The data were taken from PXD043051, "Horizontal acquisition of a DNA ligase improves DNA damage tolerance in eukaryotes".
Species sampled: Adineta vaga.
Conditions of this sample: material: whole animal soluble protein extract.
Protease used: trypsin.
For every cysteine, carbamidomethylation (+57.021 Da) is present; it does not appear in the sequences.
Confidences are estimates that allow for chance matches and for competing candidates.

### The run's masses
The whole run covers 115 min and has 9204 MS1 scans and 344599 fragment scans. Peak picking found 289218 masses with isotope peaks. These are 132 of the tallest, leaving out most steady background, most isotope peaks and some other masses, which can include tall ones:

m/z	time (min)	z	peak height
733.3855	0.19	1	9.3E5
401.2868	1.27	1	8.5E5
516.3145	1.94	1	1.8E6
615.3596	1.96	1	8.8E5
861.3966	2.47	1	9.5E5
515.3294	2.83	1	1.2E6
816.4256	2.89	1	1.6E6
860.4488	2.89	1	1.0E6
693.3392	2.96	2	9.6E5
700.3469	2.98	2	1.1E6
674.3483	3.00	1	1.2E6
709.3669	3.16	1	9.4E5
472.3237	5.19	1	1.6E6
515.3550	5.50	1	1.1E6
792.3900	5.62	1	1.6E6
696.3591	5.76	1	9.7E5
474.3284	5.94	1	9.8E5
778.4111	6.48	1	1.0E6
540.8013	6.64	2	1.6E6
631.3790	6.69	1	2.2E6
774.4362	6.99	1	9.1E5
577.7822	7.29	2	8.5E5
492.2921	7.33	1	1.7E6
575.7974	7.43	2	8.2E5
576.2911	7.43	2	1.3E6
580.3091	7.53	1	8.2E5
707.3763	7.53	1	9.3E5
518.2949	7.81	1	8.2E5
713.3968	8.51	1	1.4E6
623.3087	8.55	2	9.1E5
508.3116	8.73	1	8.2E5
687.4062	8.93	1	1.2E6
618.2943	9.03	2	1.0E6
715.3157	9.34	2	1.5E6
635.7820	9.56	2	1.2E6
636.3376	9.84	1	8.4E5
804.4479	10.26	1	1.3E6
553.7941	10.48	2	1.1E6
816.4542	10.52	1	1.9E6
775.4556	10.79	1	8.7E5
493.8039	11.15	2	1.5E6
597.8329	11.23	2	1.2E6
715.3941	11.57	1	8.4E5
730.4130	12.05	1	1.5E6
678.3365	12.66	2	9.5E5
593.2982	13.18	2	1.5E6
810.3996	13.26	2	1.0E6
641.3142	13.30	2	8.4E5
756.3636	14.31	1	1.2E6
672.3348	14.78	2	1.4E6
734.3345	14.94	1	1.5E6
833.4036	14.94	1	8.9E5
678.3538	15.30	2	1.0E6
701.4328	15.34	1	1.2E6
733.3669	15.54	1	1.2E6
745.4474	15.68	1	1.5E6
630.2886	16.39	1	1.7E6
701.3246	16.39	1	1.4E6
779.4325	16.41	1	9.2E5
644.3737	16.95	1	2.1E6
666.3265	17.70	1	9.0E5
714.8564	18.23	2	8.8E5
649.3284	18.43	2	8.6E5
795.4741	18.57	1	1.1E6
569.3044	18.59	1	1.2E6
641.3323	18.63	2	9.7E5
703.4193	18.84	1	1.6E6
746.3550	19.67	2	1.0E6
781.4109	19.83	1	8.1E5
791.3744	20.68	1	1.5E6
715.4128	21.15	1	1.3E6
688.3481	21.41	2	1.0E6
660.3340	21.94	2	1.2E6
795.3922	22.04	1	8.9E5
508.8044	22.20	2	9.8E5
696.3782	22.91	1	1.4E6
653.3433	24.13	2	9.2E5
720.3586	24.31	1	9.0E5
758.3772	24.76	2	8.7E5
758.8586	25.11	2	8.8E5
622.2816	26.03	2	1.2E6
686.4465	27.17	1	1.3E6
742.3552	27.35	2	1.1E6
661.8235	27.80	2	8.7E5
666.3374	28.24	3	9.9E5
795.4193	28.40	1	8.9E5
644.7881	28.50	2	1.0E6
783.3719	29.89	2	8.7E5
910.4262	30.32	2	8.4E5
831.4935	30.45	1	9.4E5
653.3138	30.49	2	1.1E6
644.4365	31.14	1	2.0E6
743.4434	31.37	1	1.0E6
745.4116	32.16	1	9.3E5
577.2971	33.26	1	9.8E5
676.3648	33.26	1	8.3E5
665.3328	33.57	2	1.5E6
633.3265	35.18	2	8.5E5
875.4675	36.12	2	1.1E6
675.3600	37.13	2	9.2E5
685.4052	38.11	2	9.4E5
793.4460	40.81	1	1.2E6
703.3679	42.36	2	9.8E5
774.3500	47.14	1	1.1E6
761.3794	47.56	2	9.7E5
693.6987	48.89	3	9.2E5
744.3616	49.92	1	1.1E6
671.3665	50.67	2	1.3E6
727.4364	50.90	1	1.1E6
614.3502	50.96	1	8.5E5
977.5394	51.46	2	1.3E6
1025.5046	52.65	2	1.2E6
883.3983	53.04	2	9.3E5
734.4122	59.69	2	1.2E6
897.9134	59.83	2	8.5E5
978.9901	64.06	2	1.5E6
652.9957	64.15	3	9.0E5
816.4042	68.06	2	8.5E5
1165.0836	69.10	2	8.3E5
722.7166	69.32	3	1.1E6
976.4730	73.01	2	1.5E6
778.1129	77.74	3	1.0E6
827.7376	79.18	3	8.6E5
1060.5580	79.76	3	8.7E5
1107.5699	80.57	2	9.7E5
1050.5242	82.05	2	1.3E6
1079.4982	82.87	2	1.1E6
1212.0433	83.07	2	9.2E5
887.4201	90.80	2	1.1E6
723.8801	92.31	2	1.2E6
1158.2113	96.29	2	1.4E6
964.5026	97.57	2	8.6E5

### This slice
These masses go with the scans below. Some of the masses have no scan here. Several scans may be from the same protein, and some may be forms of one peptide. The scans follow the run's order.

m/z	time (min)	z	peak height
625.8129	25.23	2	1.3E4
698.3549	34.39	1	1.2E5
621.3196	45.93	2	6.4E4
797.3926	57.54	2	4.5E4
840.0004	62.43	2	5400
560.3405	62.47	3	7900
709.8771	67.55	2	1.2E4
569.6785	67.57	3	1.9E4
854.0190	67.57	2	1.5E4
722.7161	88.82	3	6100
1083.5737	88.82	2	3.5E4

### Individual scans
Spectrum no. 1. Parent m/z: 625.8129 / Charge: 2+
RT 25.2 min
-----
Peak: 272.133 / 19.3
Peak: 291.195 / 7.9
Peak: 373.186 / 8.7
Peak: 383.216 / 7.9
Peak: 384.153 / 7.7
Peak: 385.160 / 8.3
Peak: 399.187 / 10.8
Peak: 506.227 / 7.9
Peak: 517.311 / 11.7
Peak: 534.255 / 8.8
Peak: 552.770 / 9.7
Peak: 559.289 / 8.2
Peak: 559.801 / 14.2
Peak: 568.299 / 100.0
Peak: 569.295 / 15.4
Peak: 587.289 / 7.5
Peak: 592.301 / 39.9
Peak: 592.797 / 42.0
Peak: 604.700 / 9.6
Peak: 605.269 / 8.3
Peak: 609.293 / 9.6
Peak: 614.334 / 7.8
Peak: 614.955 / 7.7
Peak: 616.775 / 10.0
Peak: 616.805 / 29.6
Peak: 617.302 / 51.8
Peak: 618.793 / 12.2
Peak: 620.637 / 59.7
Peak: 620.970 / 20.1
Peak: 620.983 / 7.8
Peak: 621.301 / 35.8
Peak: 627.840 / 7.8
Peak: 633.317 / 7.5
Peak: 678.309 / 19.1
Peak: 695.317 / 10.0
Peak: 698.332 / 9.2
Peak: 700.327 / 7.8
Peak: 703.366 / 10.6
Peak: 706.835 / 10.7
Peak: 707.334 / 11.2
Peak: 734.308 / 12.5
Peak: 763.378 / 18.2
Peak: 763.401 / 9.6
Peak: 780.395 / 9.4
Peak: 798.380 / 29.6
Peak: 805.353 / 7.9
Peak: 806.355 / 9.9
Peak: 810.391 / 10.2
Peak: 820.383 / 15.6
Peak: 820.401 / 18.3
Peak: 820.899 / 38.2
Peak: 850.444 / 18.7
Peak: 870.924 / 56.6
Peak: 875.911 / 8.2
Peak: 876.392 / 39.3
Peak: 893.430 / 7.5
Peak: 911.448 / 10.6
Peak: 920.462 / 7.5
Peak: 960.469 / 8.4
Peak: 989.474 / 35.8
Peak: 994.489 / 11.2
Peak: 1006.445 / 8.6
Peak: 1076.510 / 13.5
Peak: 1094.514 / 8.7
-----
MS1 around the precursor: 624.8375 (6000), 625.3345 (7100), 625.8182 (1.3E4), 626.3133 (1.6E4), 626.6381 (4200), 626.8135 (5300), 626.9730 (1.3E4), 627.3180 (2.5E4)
What each peak is:
- y5, 517.311
- y7, 703.366
- y8, 850.444
- y10^2, 568.299
- b2, 272.133
- b5, 605.269
- b6, 734.308
- b7, 805.353
- b8, 876.392
- b9, 989.474
- b10, 1076.510
- y10-H2O^2, 559.289
- b3-NH3, 384.153
- a3, 373.186
- p-H2O^2, 616.805
- p-NH3^2, 617.302
Top candidate: DREFGEAAISR
Match confidence: 99%
From: a variant or close relative of Hypoxia up-regulated protein 1 (JYZ213_LOCUS16941, A0A814I0F3, Adineta steineri)

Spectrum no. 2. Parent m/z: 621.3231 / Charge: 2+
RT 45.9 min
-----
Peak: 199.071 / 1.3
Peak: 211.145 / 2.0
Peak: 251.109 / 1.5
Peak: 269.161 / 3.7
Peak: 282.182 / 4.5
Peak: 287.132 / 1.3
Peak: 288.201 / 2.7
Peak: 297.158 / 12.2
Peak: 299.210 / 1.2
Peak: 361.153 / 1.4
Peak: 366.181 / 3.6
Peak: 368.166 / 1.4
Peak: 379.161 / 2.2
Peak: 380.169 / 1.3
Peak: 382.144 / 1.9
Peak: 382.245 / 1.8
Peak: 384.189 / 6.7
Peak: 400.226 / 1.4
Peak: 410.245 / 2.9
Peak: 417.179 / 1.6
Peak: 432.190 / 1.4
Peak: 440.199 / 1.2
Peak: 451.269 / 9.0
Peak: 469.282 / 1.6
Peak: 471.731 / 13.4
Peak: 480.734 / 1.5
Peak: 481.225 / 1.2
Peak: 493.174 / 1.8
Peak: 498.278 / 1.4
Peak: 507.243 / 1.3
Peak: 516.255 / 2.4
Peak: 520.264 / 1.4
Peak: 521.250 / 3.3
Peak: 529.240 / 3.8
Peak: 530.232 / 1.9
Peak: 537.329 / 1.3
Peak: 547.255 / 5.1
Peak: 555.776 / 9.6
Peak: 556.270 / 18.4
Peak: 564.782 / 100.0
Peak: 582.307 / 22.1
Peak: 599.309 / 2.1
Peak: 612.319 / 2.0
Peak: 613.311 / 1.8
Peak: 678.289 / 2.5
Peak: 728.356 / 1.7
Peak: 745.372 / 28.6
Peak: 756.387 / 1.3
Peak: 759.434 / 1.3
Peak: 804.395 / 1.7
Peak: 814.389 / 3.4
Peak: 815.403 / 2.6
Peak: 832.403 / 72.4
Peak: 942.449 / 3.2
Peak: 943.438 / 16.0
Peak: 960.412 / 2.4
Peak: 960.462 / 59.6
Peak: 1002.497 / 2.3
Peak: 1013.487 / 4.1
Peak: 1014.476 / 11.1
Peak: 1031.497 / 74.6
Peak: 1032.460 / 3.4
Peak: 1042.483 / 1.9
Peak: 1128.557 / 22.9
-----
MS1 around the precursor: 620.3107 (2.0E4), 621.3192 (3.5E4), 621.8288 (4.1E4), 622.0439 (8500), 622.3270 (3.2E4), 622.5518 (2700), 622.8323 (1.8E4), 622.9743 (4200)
What each peak is:
- y2, 288.201
- y3, 451.269
- y4, 582.307
- y5, 745.372
- y6, 832.403
- y7, 960.462
- y7^2, 480.734
- y8, 1031.497
- y8^2, 516.255
- y9, 1128.557
- y9^2, 564.782
- b2, 211.145
- b3, 282.182
- b4, 410.245
- y5-NH3, 728.356
- y6-H2O, 814.389
- y7-H2O, 942.449
- y7-NH3, 943.438
- y7-H2O^2, 471.731
- y8-H2O, 1013.487
- y8-NH3, 1014.476
- y8-H2O^2, 507.243
- y9-H2O^2, 555.776
- y9-NH3^2, 556.270
- a4, 382.245
- p-H2O^2, 612.319
- int. PAQ, 297.158
- int. QSY-H2O, 361.153
- int. QSY, 379.161
- int. SYM, 382.144
- int. PAQS, 384.189
- int. PAQSY, 547.255
- int. PAQSYM, 678.289
Top candidate: IPAQSYMYLR
Match confidence: 99%
From: a variant or close relative of Hypoxia up-regulated protein 1 (JYZ213_LOCUS16941, A0A814I0F3, Adineta steineri)

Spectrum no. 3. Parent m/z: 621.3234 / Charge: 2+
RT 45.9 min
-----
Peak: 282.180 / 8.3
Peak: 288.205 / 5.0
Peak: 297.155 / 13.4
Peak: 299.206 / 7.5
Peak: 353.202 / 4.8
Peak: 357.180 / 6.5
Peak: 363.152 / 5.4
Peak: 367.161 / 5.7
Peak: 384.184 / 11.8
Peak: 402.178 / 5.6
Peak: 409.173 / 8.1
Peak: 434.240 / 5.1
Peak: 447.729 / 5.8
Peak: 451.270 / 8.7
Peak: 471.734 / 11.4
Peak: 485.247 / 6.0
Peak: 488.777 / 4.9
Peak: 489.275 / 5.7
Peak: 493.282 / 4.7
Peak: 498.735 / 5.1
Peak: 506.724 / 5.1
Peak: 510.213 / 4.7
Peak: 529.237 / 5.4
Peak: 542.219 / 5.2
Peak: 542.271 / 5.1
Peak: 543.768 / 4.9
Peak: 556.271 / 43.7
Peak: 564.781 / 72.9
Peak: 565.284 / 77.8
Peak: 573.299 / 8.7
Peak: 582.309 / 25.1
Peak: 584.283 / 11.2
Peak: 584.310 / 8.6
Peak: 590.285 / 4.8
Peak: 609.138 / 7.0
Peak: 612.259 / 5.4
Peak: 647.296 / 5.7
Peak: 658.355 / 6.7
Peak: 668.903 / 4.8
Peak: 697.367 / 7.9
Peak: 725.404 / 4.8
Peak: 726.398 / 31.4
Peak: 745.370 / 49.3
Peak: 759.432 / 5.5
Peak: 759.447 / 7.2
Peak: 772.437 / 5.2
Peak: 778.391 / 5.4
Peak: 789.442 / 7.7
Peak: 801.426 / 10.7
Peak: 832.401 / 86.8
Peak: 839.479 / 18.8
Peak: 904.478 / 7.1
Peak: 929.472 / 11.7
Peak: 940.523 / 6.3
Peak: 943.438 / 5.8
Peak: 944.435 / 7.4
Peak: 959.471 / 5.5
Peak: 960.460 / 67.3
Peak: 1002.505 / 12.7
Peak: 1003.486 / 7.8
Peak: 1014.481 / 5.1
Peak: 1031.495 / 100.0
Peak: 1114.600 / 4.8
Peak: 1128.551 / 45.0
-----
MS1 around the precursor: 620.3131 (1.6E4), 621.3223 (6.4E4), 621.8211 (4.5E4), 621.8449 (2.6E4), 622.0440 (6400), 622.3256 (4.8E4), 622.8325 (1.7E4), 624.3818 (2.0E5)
Same precursor as scan 2 and at about the same time. The peaks in common include scan 2's y3, y4, y5, y6, y7, y8, y9 and y9^2.
What each peak is:
- y2, 288.205
- y3, 451.270
- y4, 582.309
- y5, 745.370
- y6, 832.401
- y7, 960.460
- y8, 1031.495
- y9, 1128.551
- y9^2, 564.781
- b3, 282.180
- y3-NH3, 434.240
- y4-NH3, 565.284
- y7-NH3, 943.438
- y7-H2O^2, 471.734
- y8-NH3, 1014.481
- y9-NH3^2, 556.271
- int. PAQ, 297.155
Top candidate: IPAQSYMYLR
Match confidence: 99%
From: a variant or close relative of Hypoxia up-regulated protein 1 (JYZ213_LOCUS16941, A0A814I0F3, Adineta steineri)

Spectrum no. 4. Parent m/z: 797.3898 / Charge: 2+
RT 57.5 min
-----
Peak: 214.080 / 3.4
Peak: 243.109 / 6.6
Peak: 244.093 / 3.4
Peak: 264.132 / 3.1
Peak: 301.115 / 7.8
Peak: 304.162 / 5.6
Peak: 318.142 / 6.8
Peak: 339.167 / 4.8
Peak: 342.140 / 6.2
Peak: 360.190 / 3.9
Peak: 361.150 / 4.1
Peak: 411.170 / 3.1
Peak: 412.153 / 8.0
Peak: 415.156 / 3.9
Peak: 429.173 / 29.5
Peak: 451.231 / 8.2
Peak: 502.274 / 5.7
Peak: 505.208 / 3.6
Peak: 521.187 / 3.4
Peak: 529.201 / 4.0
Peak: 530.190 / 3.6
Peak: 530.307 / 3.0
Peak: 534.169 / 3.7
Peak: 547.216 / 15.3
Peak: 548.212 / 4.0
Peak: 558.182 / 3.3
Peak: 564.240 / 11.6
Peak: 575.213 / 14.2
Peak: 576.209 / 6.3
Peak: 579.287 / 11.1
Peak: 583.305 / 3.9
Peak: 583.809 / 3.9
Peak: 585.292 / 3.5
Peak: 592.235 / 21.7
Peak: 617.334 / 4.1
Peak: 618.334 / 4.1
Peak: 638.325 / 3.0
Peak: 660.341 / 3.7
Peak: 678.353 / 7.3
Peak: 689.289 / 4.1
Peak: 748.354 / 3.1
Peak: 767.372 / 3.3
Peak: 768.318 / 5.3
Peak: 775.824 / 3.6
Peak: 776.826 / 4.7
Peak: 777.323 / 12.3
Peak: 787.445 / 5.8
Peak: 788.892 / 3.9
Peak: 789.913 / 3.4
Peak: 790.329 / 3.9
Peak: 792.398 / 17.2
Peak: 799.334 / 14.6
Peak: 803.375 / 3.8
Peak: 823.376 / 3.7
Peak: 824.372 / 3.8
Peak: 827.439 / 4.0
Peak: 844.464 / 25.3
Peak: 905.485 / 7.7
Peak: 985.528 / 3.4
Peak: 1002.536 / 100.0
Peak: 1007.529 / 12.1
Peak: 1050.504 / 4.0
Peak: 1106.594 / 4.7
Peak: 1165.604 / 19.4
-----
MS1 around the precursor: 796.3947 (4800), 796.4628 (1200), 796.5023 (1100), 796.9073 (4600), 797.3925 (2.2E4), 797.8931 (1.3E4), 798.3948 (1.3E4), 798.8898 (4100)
What each peak is:
- y2, 304.162
- y3, 451.231
- y4, 579.287
- y5, 678.353
- y6, 792.398
- y7, 905.485
- y8, 1002.536
- y9, 1165.604
- y9^2, 583.305
- b3, 301.115
- b4, 429.173
- b5, 592.235
- b6, 689.289
- y5-H2O, 660.341
- y10-H2O^2, 638.325
- b4-NH3, 412.153
- b5-NH3, 575.213
- a5, 564.240
- int. NQ, 243.109
- y9^2 iso1, 583.809
Top candidate: DANQYPINVQFER
Match confidence: 99%
From: a variant or close relative of Hypoxia up-regulated protein 1 (JYZ213_LOCUS16941, A0A814I0F3, Adineta steineri)

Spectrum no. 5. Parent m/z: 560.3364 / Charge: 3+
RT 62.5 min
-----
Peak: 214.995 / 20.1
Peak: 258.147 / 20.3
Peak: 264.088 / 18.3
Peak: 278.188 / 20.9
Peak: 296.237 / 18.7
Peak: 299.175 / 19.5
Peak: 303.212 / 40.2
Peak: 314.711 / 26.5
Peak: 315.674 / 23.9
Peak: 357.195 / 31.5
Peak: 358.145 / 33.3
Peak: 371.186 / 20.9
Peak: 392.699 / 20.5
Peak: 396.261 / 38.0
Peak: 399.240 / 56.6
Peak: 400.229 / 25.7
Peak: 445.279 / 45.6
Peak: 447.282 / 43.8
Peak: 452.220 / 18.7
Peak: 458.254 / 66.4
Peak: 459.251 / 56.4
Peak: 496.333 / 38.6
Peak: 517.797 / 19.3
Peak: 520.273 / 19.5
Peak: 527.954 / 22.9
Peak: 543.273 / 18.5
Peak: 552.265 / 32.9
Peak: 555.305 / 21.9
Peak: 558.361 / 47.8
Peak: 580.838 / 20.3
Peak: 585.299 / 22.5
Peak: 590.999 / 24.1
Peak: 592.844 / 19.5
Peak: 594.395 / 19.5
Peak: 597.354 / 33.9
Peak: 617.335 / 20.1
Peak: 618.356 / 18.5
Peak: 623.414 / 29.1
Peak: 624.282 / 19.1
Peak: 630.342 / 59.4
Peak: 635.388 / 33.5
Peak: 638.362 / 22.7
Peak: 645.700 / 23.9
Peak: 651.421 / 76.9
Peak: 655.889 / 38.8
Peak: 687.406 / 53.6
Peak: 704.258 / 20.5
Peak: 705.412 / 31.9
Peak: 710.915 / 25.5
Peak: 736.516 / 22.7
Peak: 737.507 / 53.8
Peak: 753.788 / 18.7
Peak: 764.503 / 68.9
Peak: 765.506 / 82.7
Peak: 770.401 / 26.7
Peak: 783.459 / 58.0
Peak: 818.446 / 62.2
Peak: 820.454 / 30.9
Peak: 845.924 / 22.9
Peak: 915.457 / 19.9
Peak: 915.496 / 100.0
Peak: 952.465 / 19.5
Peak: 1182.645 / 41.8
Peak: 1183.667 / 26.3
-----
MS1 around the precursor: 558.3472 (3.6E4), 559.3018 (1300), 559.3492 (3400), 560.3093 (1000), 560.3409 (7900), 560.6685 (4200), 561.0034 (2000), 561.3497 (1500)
What each peak is:
- y4, 445.279
- y5, 558.361
- y6, 687.406
- y7, 818.446
- y8, 915.496
- y8^2, 458.254
- y11, 1182.645
- y12^2, 655.889
- y13^2, 705.412
- y15^2, 783.459
- b6, 594.395
- b7, 651.421
- b8, 764.503
- int. PME, 358.145
- int. KPGI, 396.261
Top candidate: IGVVKPGIPMEIALNK
Match confidence: 99%
From: a variant or close relative of Hypoxia up-regulated protein 1 (JYZ213_LOCUS16941, A0A814I0F3, Adineta steineri)

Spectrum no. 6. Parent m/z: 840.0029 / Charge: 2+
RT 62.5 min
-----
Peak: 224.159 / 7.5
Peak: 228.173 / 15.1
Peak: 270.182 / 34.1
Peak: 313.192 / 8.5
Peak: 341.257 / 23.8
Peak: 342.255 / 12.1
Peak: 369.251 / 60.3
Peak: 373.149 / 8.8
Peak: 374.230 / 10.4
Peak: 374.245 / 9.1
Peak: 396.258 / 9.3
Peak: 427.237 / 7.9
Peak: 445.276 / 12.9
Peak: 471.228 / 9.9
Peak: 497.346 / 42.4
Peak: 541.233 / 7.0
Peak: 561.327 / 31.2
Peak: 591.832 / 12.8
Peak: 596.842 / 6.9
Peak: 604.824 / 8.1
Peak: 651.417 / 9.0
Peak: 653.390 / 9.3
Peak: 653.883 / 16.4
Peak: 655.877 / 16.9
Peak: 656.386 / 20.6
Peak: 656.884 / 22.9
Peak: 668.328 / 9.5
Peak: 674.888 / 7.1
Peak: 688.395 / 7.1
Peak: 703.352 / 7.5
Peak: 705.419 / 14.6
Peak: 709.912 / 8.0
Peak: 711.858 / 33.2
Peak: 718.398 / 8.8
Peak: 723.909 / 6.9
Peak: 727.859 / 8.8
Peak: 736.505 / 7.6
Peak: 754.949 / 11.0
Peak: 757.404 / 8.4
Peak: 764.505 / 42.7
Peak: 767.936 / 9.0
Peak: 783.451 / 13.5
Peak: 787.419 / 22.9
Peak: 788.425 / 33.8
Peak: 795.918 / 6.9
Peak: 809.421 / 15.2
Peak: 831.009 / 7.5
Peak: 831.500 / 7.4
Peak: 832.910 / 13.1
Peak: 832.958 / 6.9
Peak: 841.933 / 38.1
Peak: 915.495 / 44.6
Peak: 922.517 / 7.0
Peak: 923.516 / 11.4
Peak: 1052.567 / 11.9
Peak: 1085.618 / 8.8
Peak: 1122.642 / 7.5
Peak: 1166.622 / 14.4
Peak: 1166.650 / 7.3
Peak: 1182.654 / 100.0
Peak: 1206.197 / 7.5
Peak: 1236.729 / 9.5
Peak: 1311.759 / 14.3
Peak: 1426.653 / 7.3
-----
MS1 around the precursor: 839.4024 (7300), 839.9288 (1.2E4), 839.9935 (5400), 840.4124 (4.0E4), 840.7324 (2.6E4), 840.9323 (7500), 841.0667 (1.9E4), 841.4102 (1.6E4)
Same neutral mass as scan 5, at another charge and at about the same time. The peaks in common include that scan's b7, b8, y4, y8, y11, y12^2, y13^2 and y15^2.
What each peak is:
- y3, 374.245
- y4, 445.276
- y8, 915.495
- y10, 1085.618
- y11, 1182.654
- y11^2, 591.832
- y12^2, 655.877
- y13^2, 705.419
- y14^2, 754.949
- y15^2, 783.451
- b3, 270.182
- b4, 369.251
- b5, 497.346
- b7, 651.417
- b8, 764.505
- b11^2, 561.327
- b13^2, 653.390
- b14^2, 709.912
- a4, 341.257
- a8, 736.505
- p-H2O^2, 831.009
- p-NH3^2, 831.500
- int. VK, 228.173
- int. IPME, 471.228
Top candidate: IGVVKPGIPMEIALNK
Match confidence: 99%
From: a variant or close relative of Hypoxia up-regulated protein 1 (JYZ213_LOCUS16941, A0A814I0F3, Adineta steineri)

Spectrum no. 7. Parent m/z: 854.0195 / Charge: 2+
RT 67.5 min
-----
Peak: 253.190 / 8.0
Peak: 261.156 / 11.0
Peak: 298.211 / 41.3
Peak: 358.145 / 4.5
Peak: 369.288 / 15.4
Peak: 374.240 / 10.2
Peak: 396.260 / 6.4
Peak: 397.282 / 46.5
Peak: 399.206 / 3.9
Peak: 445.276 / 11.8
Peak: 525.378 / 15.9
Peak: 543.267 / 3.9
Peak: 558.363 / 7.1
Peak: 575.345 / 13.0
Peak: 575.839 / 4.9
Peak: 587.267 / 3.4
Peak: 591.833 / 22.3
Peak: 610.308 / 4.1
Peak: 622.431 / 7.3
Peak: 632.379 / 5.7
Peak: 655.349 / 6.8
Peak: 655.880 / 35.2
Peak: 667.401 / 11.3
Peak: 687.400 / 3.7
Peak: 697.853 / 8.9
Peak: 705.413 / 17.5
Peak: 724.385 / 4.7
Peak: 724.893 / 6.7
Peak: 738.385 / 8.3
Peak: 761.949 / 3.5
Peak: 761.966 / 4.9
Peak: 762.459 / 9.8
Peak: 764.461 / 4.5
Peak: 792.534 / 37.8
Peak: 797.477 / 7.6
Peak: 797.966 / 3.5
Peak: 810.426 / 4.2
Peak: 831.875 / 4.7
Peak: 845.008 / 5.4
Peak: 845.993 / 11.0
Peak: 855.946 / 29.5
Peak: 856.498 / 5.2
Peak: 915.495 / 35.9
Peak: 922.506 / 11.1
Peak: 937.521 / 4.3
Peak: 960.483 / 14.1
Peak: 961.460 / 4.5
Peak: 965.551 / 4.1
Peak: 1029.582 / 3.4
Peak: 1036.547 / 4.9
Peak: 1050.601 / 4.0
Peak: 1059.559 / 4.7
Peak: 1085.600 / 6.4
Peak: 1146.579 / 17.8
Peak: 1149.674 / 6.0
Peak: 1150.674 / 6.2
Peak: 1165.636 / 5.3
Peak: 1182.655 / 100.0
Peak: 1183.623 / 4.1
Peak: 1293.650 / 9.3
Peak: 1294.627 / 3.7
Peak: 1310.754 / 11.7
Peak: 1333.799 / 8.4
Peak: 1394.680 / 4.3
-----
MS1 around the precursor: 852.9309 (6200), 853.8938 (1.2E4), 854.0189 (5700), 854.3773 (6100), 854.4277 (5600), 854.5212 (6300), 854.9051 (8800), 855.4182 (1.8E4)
What each peak is:
- y2, 261.156
- y3, 374.240
- y4, 445.276
- y5, 558.363
- y6, 687.400
- y8, 915.495
- y10, 1085.600
- y11, 1182.655
- y11^2, 591.833
- y12, 1310.754
- y12^2, 655.880
- y13^2, 705.413
- y14^2, 761.949
- y15^2, 797.477
- b3, 298.211
- b4, 397.282
- b5, 525.378
- b6, 622.431
- b8, 792.534
- b11, 1149.674
- b11^2, 575.345
- b13, 1333.799
- b13^2, 667.401
- y11-NH3, 1165.636
- a4, 369.288
- p-H2O^2, 845.008
- int. PME, 358.145
- int. KPGI, 396.260
- int. GIPM, 399.206
- int. PMEIAL, 655.349
- b11 iso1, 1150.674
Top candidate: IAIVKPGIPMEIALNK
Match confidence: 99%
From: Hypoxia up-regulated protein 1 (JYZ213_LOCUS16941, A0A814I0F3, Adineta steineri)

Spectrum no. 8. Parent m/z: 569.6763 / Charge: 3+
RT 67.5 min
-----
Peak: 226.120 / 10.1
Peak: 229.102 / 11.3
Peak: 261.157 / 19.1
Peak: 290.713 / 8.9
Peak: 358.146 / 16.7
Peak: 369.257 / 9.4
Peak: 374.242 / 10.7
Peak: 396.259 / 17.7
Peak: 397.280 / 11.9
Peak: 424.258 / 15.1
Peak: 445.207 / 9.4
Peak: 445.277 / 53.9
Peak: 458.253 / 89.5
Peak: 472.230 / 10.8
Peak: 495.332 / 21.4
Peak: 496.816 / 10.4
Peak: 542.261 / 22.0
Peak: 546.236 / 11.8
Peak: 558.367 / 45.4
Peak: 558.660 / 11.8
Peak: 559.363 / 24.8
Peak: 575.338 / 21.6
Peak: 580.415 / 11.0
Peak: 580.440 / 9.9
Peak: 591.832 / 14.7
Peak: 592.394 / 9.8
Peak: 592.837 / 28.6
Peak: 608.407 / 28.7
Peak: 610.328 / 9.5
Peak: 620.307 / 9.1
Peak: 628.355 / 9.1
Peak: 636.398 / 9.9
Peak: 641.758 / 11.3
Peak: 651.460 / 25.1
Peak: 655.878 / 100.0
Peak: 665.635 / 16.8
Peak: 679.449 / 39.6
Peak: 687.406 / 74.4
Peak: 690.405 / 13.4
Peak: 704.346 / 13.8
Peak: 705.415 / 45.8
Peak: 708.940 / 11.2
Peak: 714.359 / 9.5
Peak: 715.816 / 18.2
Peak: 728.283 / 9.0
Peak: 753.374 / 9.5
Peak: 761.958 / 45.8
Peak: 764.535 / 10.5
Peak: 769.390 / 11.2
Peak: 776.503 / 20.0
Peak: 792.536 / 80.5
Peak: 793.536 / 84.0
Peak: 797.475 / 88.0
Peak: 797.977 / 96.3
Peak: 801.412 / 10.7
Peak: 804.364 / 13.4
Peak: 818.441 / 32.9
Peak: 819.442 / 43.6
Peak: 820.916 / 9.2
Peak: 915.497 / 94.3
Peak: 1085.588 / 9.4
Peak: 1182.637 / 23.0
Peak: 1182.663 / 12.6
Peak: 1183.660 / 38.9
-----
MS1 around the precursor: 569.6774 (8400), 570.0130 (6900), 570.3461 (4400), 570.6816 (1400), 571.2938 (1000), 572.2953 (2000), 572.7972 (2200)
The same neutral mass as scan 7, in a different charge state and at about the same time. Shared peaks include that scan's y8, y10, y11, y11^2, y12^2, y13^2, y14^2 and y15^2.
What each peak is:
- y2, 261.157
- y3, 374.242
- y4, 445.277
- y5, 558.367
- y6, 687.406
- y7, 818.441
- y8, 915.497
- y8^2, 458.253
- y10, 1085.588
- y11, 1182.663
- y11^2, 591.832
- y12^2, 655.878
- y13^2, 705.415
- y14^2, 761.958
- y15^2, 797.475
- b4, 397.280
- b7, 679.449
- b8, 792.536
- b11^2, 575.338
- y7-NH3, 801.412
- a7, 651.460
- int. PM, 229.102
- int. PME, 358.146
- int. KPGI, 396.259
- y15^2 iso1, 797.977
Top candidate: IAIVKPGIPMEIALNK
Match confidence: 99%
From: Hypoxia up-regulated protein 1 (JYZ213_LOCUS16941, A0A814I0F3, Adineta steineri)

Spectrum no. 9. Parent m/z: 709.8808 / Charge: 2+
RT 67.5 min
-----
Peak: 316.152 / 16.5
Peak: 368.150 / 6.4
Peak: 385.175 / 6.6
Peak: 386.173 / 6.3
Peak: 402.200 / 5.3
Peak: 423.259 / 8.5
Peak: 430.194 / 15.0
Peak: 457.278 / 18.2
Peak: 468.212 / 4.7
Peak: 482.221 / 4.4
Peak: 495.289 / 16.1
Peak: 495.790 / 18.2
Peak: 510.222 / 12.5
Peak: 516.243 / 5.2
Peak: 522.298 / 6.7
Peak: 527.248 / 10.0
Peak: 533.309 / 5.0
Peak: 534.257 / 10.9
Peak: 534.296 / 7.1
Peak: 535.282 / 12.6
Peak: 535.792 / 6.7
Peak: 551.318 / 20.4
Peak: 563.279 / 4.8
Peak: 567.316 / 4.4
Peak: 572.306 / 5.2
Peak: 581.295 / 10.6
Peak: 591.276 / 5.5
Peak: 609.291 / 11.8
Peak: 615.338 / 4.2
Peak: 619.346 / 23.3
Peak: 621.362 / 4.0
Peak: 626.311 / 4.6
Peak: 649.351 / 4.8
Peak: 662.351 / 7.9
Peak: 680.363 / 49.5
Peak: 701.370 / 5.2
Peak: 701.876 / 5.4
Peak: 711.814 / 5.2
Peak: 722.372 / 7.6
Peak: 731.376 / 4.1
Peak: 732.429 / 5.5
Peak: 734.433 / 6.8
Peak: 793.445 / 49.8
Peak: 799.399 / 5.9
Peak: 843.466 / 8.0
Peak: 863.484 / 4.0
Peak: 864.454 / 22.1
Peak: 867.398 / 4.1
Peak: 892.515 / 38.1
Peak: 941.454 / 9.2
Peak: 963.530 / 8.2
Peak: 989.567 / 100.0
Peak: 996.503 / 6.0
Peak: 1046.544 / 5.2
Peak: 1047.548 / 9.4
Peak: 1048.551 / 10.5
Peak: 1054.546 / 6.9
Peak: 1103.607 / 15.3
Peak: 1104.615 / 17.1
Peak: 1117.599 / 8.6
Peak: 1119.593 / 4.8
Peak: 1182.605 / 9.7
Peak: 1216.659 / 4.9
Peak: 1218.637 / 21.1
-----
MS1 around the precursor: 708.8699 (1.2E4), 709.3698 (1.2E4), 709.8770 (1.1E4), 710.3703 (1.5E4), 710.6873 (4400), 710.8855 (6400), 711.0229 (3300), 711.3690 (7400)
What each peak is:
- y3, 423.259
- y4, 551.318
- y5, 680.363
- y6, 793.445
- y7, 892.515
- y8, 989.567
- y8^2, 495.289
- y9, 1103.607
- y10, 1218.637
- b3, 316.152
- b4, 430.194
- b5, 527.248
- b6, 626.311
- b9, 996.503
- y4-H2O, 533.309
- y4-NH3, 534.296
- y5-H2O, 662.351
- b5-NH3, 510.222
- b6-NH3, 609.291
- b7-NH3, 722.372
- a4, 402.200
- p-NH3^2, 701.370
- int. IEQY, 534.257
- int. PVIEQ, 567.316
- y8^2 iso1, 495.790
- p-NH3^2 iso1, 701.876
- y9 iso1, 1104.615
Top candidate: SLDNPVIEQYLK
Match confidence: 99%
From: Hypoxia up-regulated protein 1 (JYZ213_LOCUS16941, A0A814I0F3, Adineta steineri)

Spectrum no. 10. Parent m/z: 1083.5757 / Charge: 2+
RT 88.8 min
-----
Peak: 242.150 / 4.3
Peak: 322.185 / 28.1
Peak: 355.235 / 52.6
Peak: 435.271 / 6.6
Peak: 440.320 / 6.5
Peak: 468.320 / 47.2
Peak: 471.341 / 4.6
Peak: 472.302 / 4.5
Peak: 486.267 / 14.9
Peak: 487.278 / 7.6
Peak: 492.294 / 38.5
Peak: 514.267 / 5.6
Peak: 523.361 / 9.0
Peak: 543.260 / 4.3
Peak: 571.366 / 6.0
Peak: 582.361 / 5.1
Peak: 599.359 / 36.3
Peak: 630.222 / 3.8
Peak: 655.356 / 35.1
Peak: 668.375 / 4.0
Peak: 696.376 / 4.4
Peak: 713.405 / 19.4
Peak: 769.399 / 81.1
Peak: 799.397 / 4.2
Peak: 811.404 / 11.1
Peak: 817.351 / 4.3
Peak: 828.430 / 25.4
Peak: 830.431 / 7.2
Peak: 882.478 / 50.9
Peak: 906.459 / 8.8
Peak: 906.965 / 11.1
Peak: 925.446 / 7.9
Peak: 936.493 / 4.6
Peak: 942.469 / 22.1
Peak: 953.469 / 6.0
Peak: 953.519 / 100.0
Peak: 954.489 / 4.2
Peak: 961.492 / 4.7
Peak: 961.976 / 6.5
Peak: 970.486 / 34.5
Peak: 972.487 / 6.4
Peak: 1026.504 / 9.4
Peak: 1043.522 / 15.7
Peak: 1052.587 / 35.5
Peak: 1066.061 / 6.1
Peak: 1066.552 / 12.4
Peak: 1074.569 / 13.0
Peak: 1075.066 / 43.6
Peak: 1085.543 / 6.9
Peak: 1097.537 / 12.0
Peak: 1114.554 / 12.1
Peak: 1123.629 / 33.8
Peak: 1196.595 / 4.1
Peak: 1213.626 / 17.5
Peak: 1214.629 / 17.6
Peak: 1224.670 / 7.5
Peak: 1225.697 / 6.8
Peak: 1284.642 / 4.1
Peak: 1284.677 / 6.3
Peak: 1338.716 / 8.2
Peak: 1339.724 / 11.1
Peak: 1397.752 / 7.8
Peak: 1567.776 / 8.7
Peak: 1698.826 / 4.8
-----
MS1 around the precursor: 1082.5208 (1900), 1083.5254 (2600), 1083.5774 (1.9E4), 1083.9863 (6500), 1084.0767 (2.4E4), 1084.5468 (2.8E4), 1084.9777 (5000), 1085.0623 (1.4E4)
What each peak is:
- y2, 322.185
- y3, 435.271
- y4, 492.294
- y5, 655.356
- y6, 769.399
- y7, 882.478
- y8, 953.519
- y9, 1052.587
- y10, 1123.629
- y11, 1224.670
- y12, 1338.716
- y14, 1567.776
- y15, 1698.826
- y16^2, 906.459
- y17^2, 970.486
- b3, 355.235
- b4, 468.320
- b5, 599.359
- b6, 713.405
- b7, 828.430
- b8, 942.469
- b9, 1043.522
- b10, 1114.554
- b11, 1213.626
- b12, 1284.677
- b13, 1397.752
- y8-NH3, 936.493
- y17-H2O^2, 961.492
- y17-NH3^2, 961.976
- b6-NH3, 696.376
- b7-NH3, 811.404
- b8-NH3, 925.446
- b9-NH3, 1026.504
- b10-NH3, 1097.537
- b11-NH3, 1196.595
- a4, 440.320
- a5, 571.366
- p-H2O^2, 1074.569
- p-NH3^2, 1075.066
- int. LQ, 242.150
- y16^2 iso1, 906.965
- b11 iso1, 1214.629
- y12 iso1, 1339.724
Top candidate: LLQLMNDNTAVALNYGIFR
Match confidence: 99%
From: Hypoxia up-regulated protein 1 (JYZ213_LOCUS16941, A0A814I0F3, Adineta steineri)

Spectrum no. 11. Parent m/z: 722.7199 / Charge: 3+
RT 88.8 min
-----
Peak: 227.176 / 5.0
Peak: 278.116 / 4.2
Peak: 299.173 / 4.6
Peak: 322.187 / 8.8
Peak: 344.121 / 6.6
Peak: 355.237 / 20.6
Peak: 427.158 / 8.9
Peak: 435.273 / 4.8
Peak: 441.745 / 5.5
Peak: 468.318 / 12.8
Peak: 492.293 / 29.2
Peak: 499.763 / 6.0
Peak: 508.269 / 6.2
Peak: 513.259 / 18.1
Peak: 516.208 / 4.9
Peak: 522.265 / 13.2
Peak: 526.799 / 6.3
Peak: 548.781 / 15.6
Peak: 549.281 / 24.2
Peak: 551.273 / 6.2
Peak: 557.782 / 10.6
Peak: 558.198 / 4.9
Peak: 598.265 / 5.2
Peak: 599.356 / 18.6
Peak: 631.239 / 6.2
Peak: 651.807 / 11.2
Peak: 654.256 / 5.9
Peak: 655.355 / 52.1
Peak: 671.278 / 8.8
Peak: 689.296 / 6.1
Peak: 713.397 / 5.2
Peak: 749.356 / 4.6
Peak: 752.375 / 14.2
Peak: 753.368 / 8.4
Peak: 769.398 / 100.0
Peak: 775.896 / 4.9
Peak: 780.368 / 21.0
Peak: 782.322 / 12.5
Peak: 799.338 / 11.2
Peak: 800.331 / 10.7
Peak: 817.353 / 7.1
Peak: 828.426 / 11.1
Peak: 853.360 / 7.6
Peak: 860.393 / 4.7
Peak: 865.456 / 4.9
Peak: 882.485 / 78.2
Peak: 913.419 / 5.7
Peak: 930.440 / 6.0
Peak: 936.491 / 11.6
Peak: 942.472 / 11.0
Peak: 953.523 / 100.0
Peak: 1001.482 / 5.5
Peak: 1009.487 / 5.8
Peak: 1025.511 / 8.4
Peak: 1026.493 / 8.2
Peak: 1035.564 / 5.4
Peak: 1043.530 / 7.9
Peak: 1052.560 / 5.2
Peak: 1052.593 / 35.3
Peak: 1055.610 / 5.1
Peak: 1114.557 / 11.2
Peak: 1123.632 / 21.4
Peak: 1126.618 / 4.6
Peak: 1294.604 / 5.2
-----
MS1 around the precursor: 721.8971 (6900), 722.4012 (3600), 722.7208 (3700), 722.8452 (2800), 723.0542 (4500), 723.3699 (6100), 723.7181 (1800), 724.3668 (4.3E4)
Same neutral mass as scan 10, at another charge and at about the same time. Recurring here: that scan's y3, y4, y5, y6, y7, y8, y9 and y10.
What each peak is:
- y2, 322.187
- y3, 435.273
- y4, 492.293
- y5, 655.355
- y6, 769.398
- y7, 882.485
- y7^2, 441.745
- y8, 953.523
- y9, 1052.593
- y9^2, 526.799
- y10, 1123.632
- b2, 227.176
- b3, 355.237
- b4, 468.318
- b5, 599.356
- b6, 713.397
- b7, 828.426
- b8, 942.472
- b9, 1043.530
- b10, 1114.557
- y6-NH3, 752.375
- y7-NH3, 865.456
- y8-NH3, 936.491
- y9-NH3, 1035.564
- b9-H2O, 1025.511
- b9-NH3, 1026.493
- int. NY, 278.116
- int. ALN, 299.173
- int. NDN, 344.121
Top candidate: LLQLMNDNTAVALNYGIFR
Match confidence: 99%
From: Hypoxia up-regulated protein 1 (JYZ213_LOCUS16941, A0A814I0F3, Adineta steineri)

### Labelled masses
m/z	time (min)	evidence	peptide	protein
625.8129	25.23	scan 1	DREFGEAAISR	a variant or close relative of Hypoxia up-regulated protein 1 (A0A814I0F3)
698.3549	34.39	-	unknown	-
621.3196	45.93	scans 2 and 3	IPAQSYMYLR	a variant or close relative of Hypoxia up-regulated protein 1 (A0A814I0F3)
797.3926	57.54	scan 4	DANQYPINVQFER	a variant or close relative of Hypoxia up-regulated protein 1 (A0A814I0F3)
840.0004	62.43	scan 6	IGVVKPGIPMEIALNK	a variant or close relative of Hypoxia up-regulated protein 1 (A0A814I0F3)
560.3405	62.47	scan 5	IGVVKPGIPMEIALNK	a variant or close relative of Hypoxia up-regulated protein 1 (A0A814I0F3)
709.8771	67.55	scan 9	SLDNPVIEQYLK	Hypoxia up-regulated protein 1 (A0A814I0F3)
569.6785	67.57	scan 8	IAIVKPGIPMEIALNK	Hypoxia up-regulated protein 1 (A0A814I0F3)
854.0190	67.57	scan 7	IAIVKPGIPMEIALNK	Hypoxia up-regulated protein 1 (A0A814I0F3)
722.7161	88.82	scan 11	LLQLMNDNTAVALNYGIFR	Hypoxia up-regulated protein 1 (A0A814I0F3)
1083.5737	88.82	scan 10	LLQLMNDNTAVALNYGIFR	Hypoxia up-regulated protein 1 (A0A814I0F3)

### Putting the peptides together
- Scans 1, 2, 3, 4, 5, 6, 7, 8, 9, 10 and 11: 7 peptides of Hypoxia up-regulated protein 1 (JYZ213_LOCUS16941, A0A814I0F3, Adineta steineri) or of its close relatives.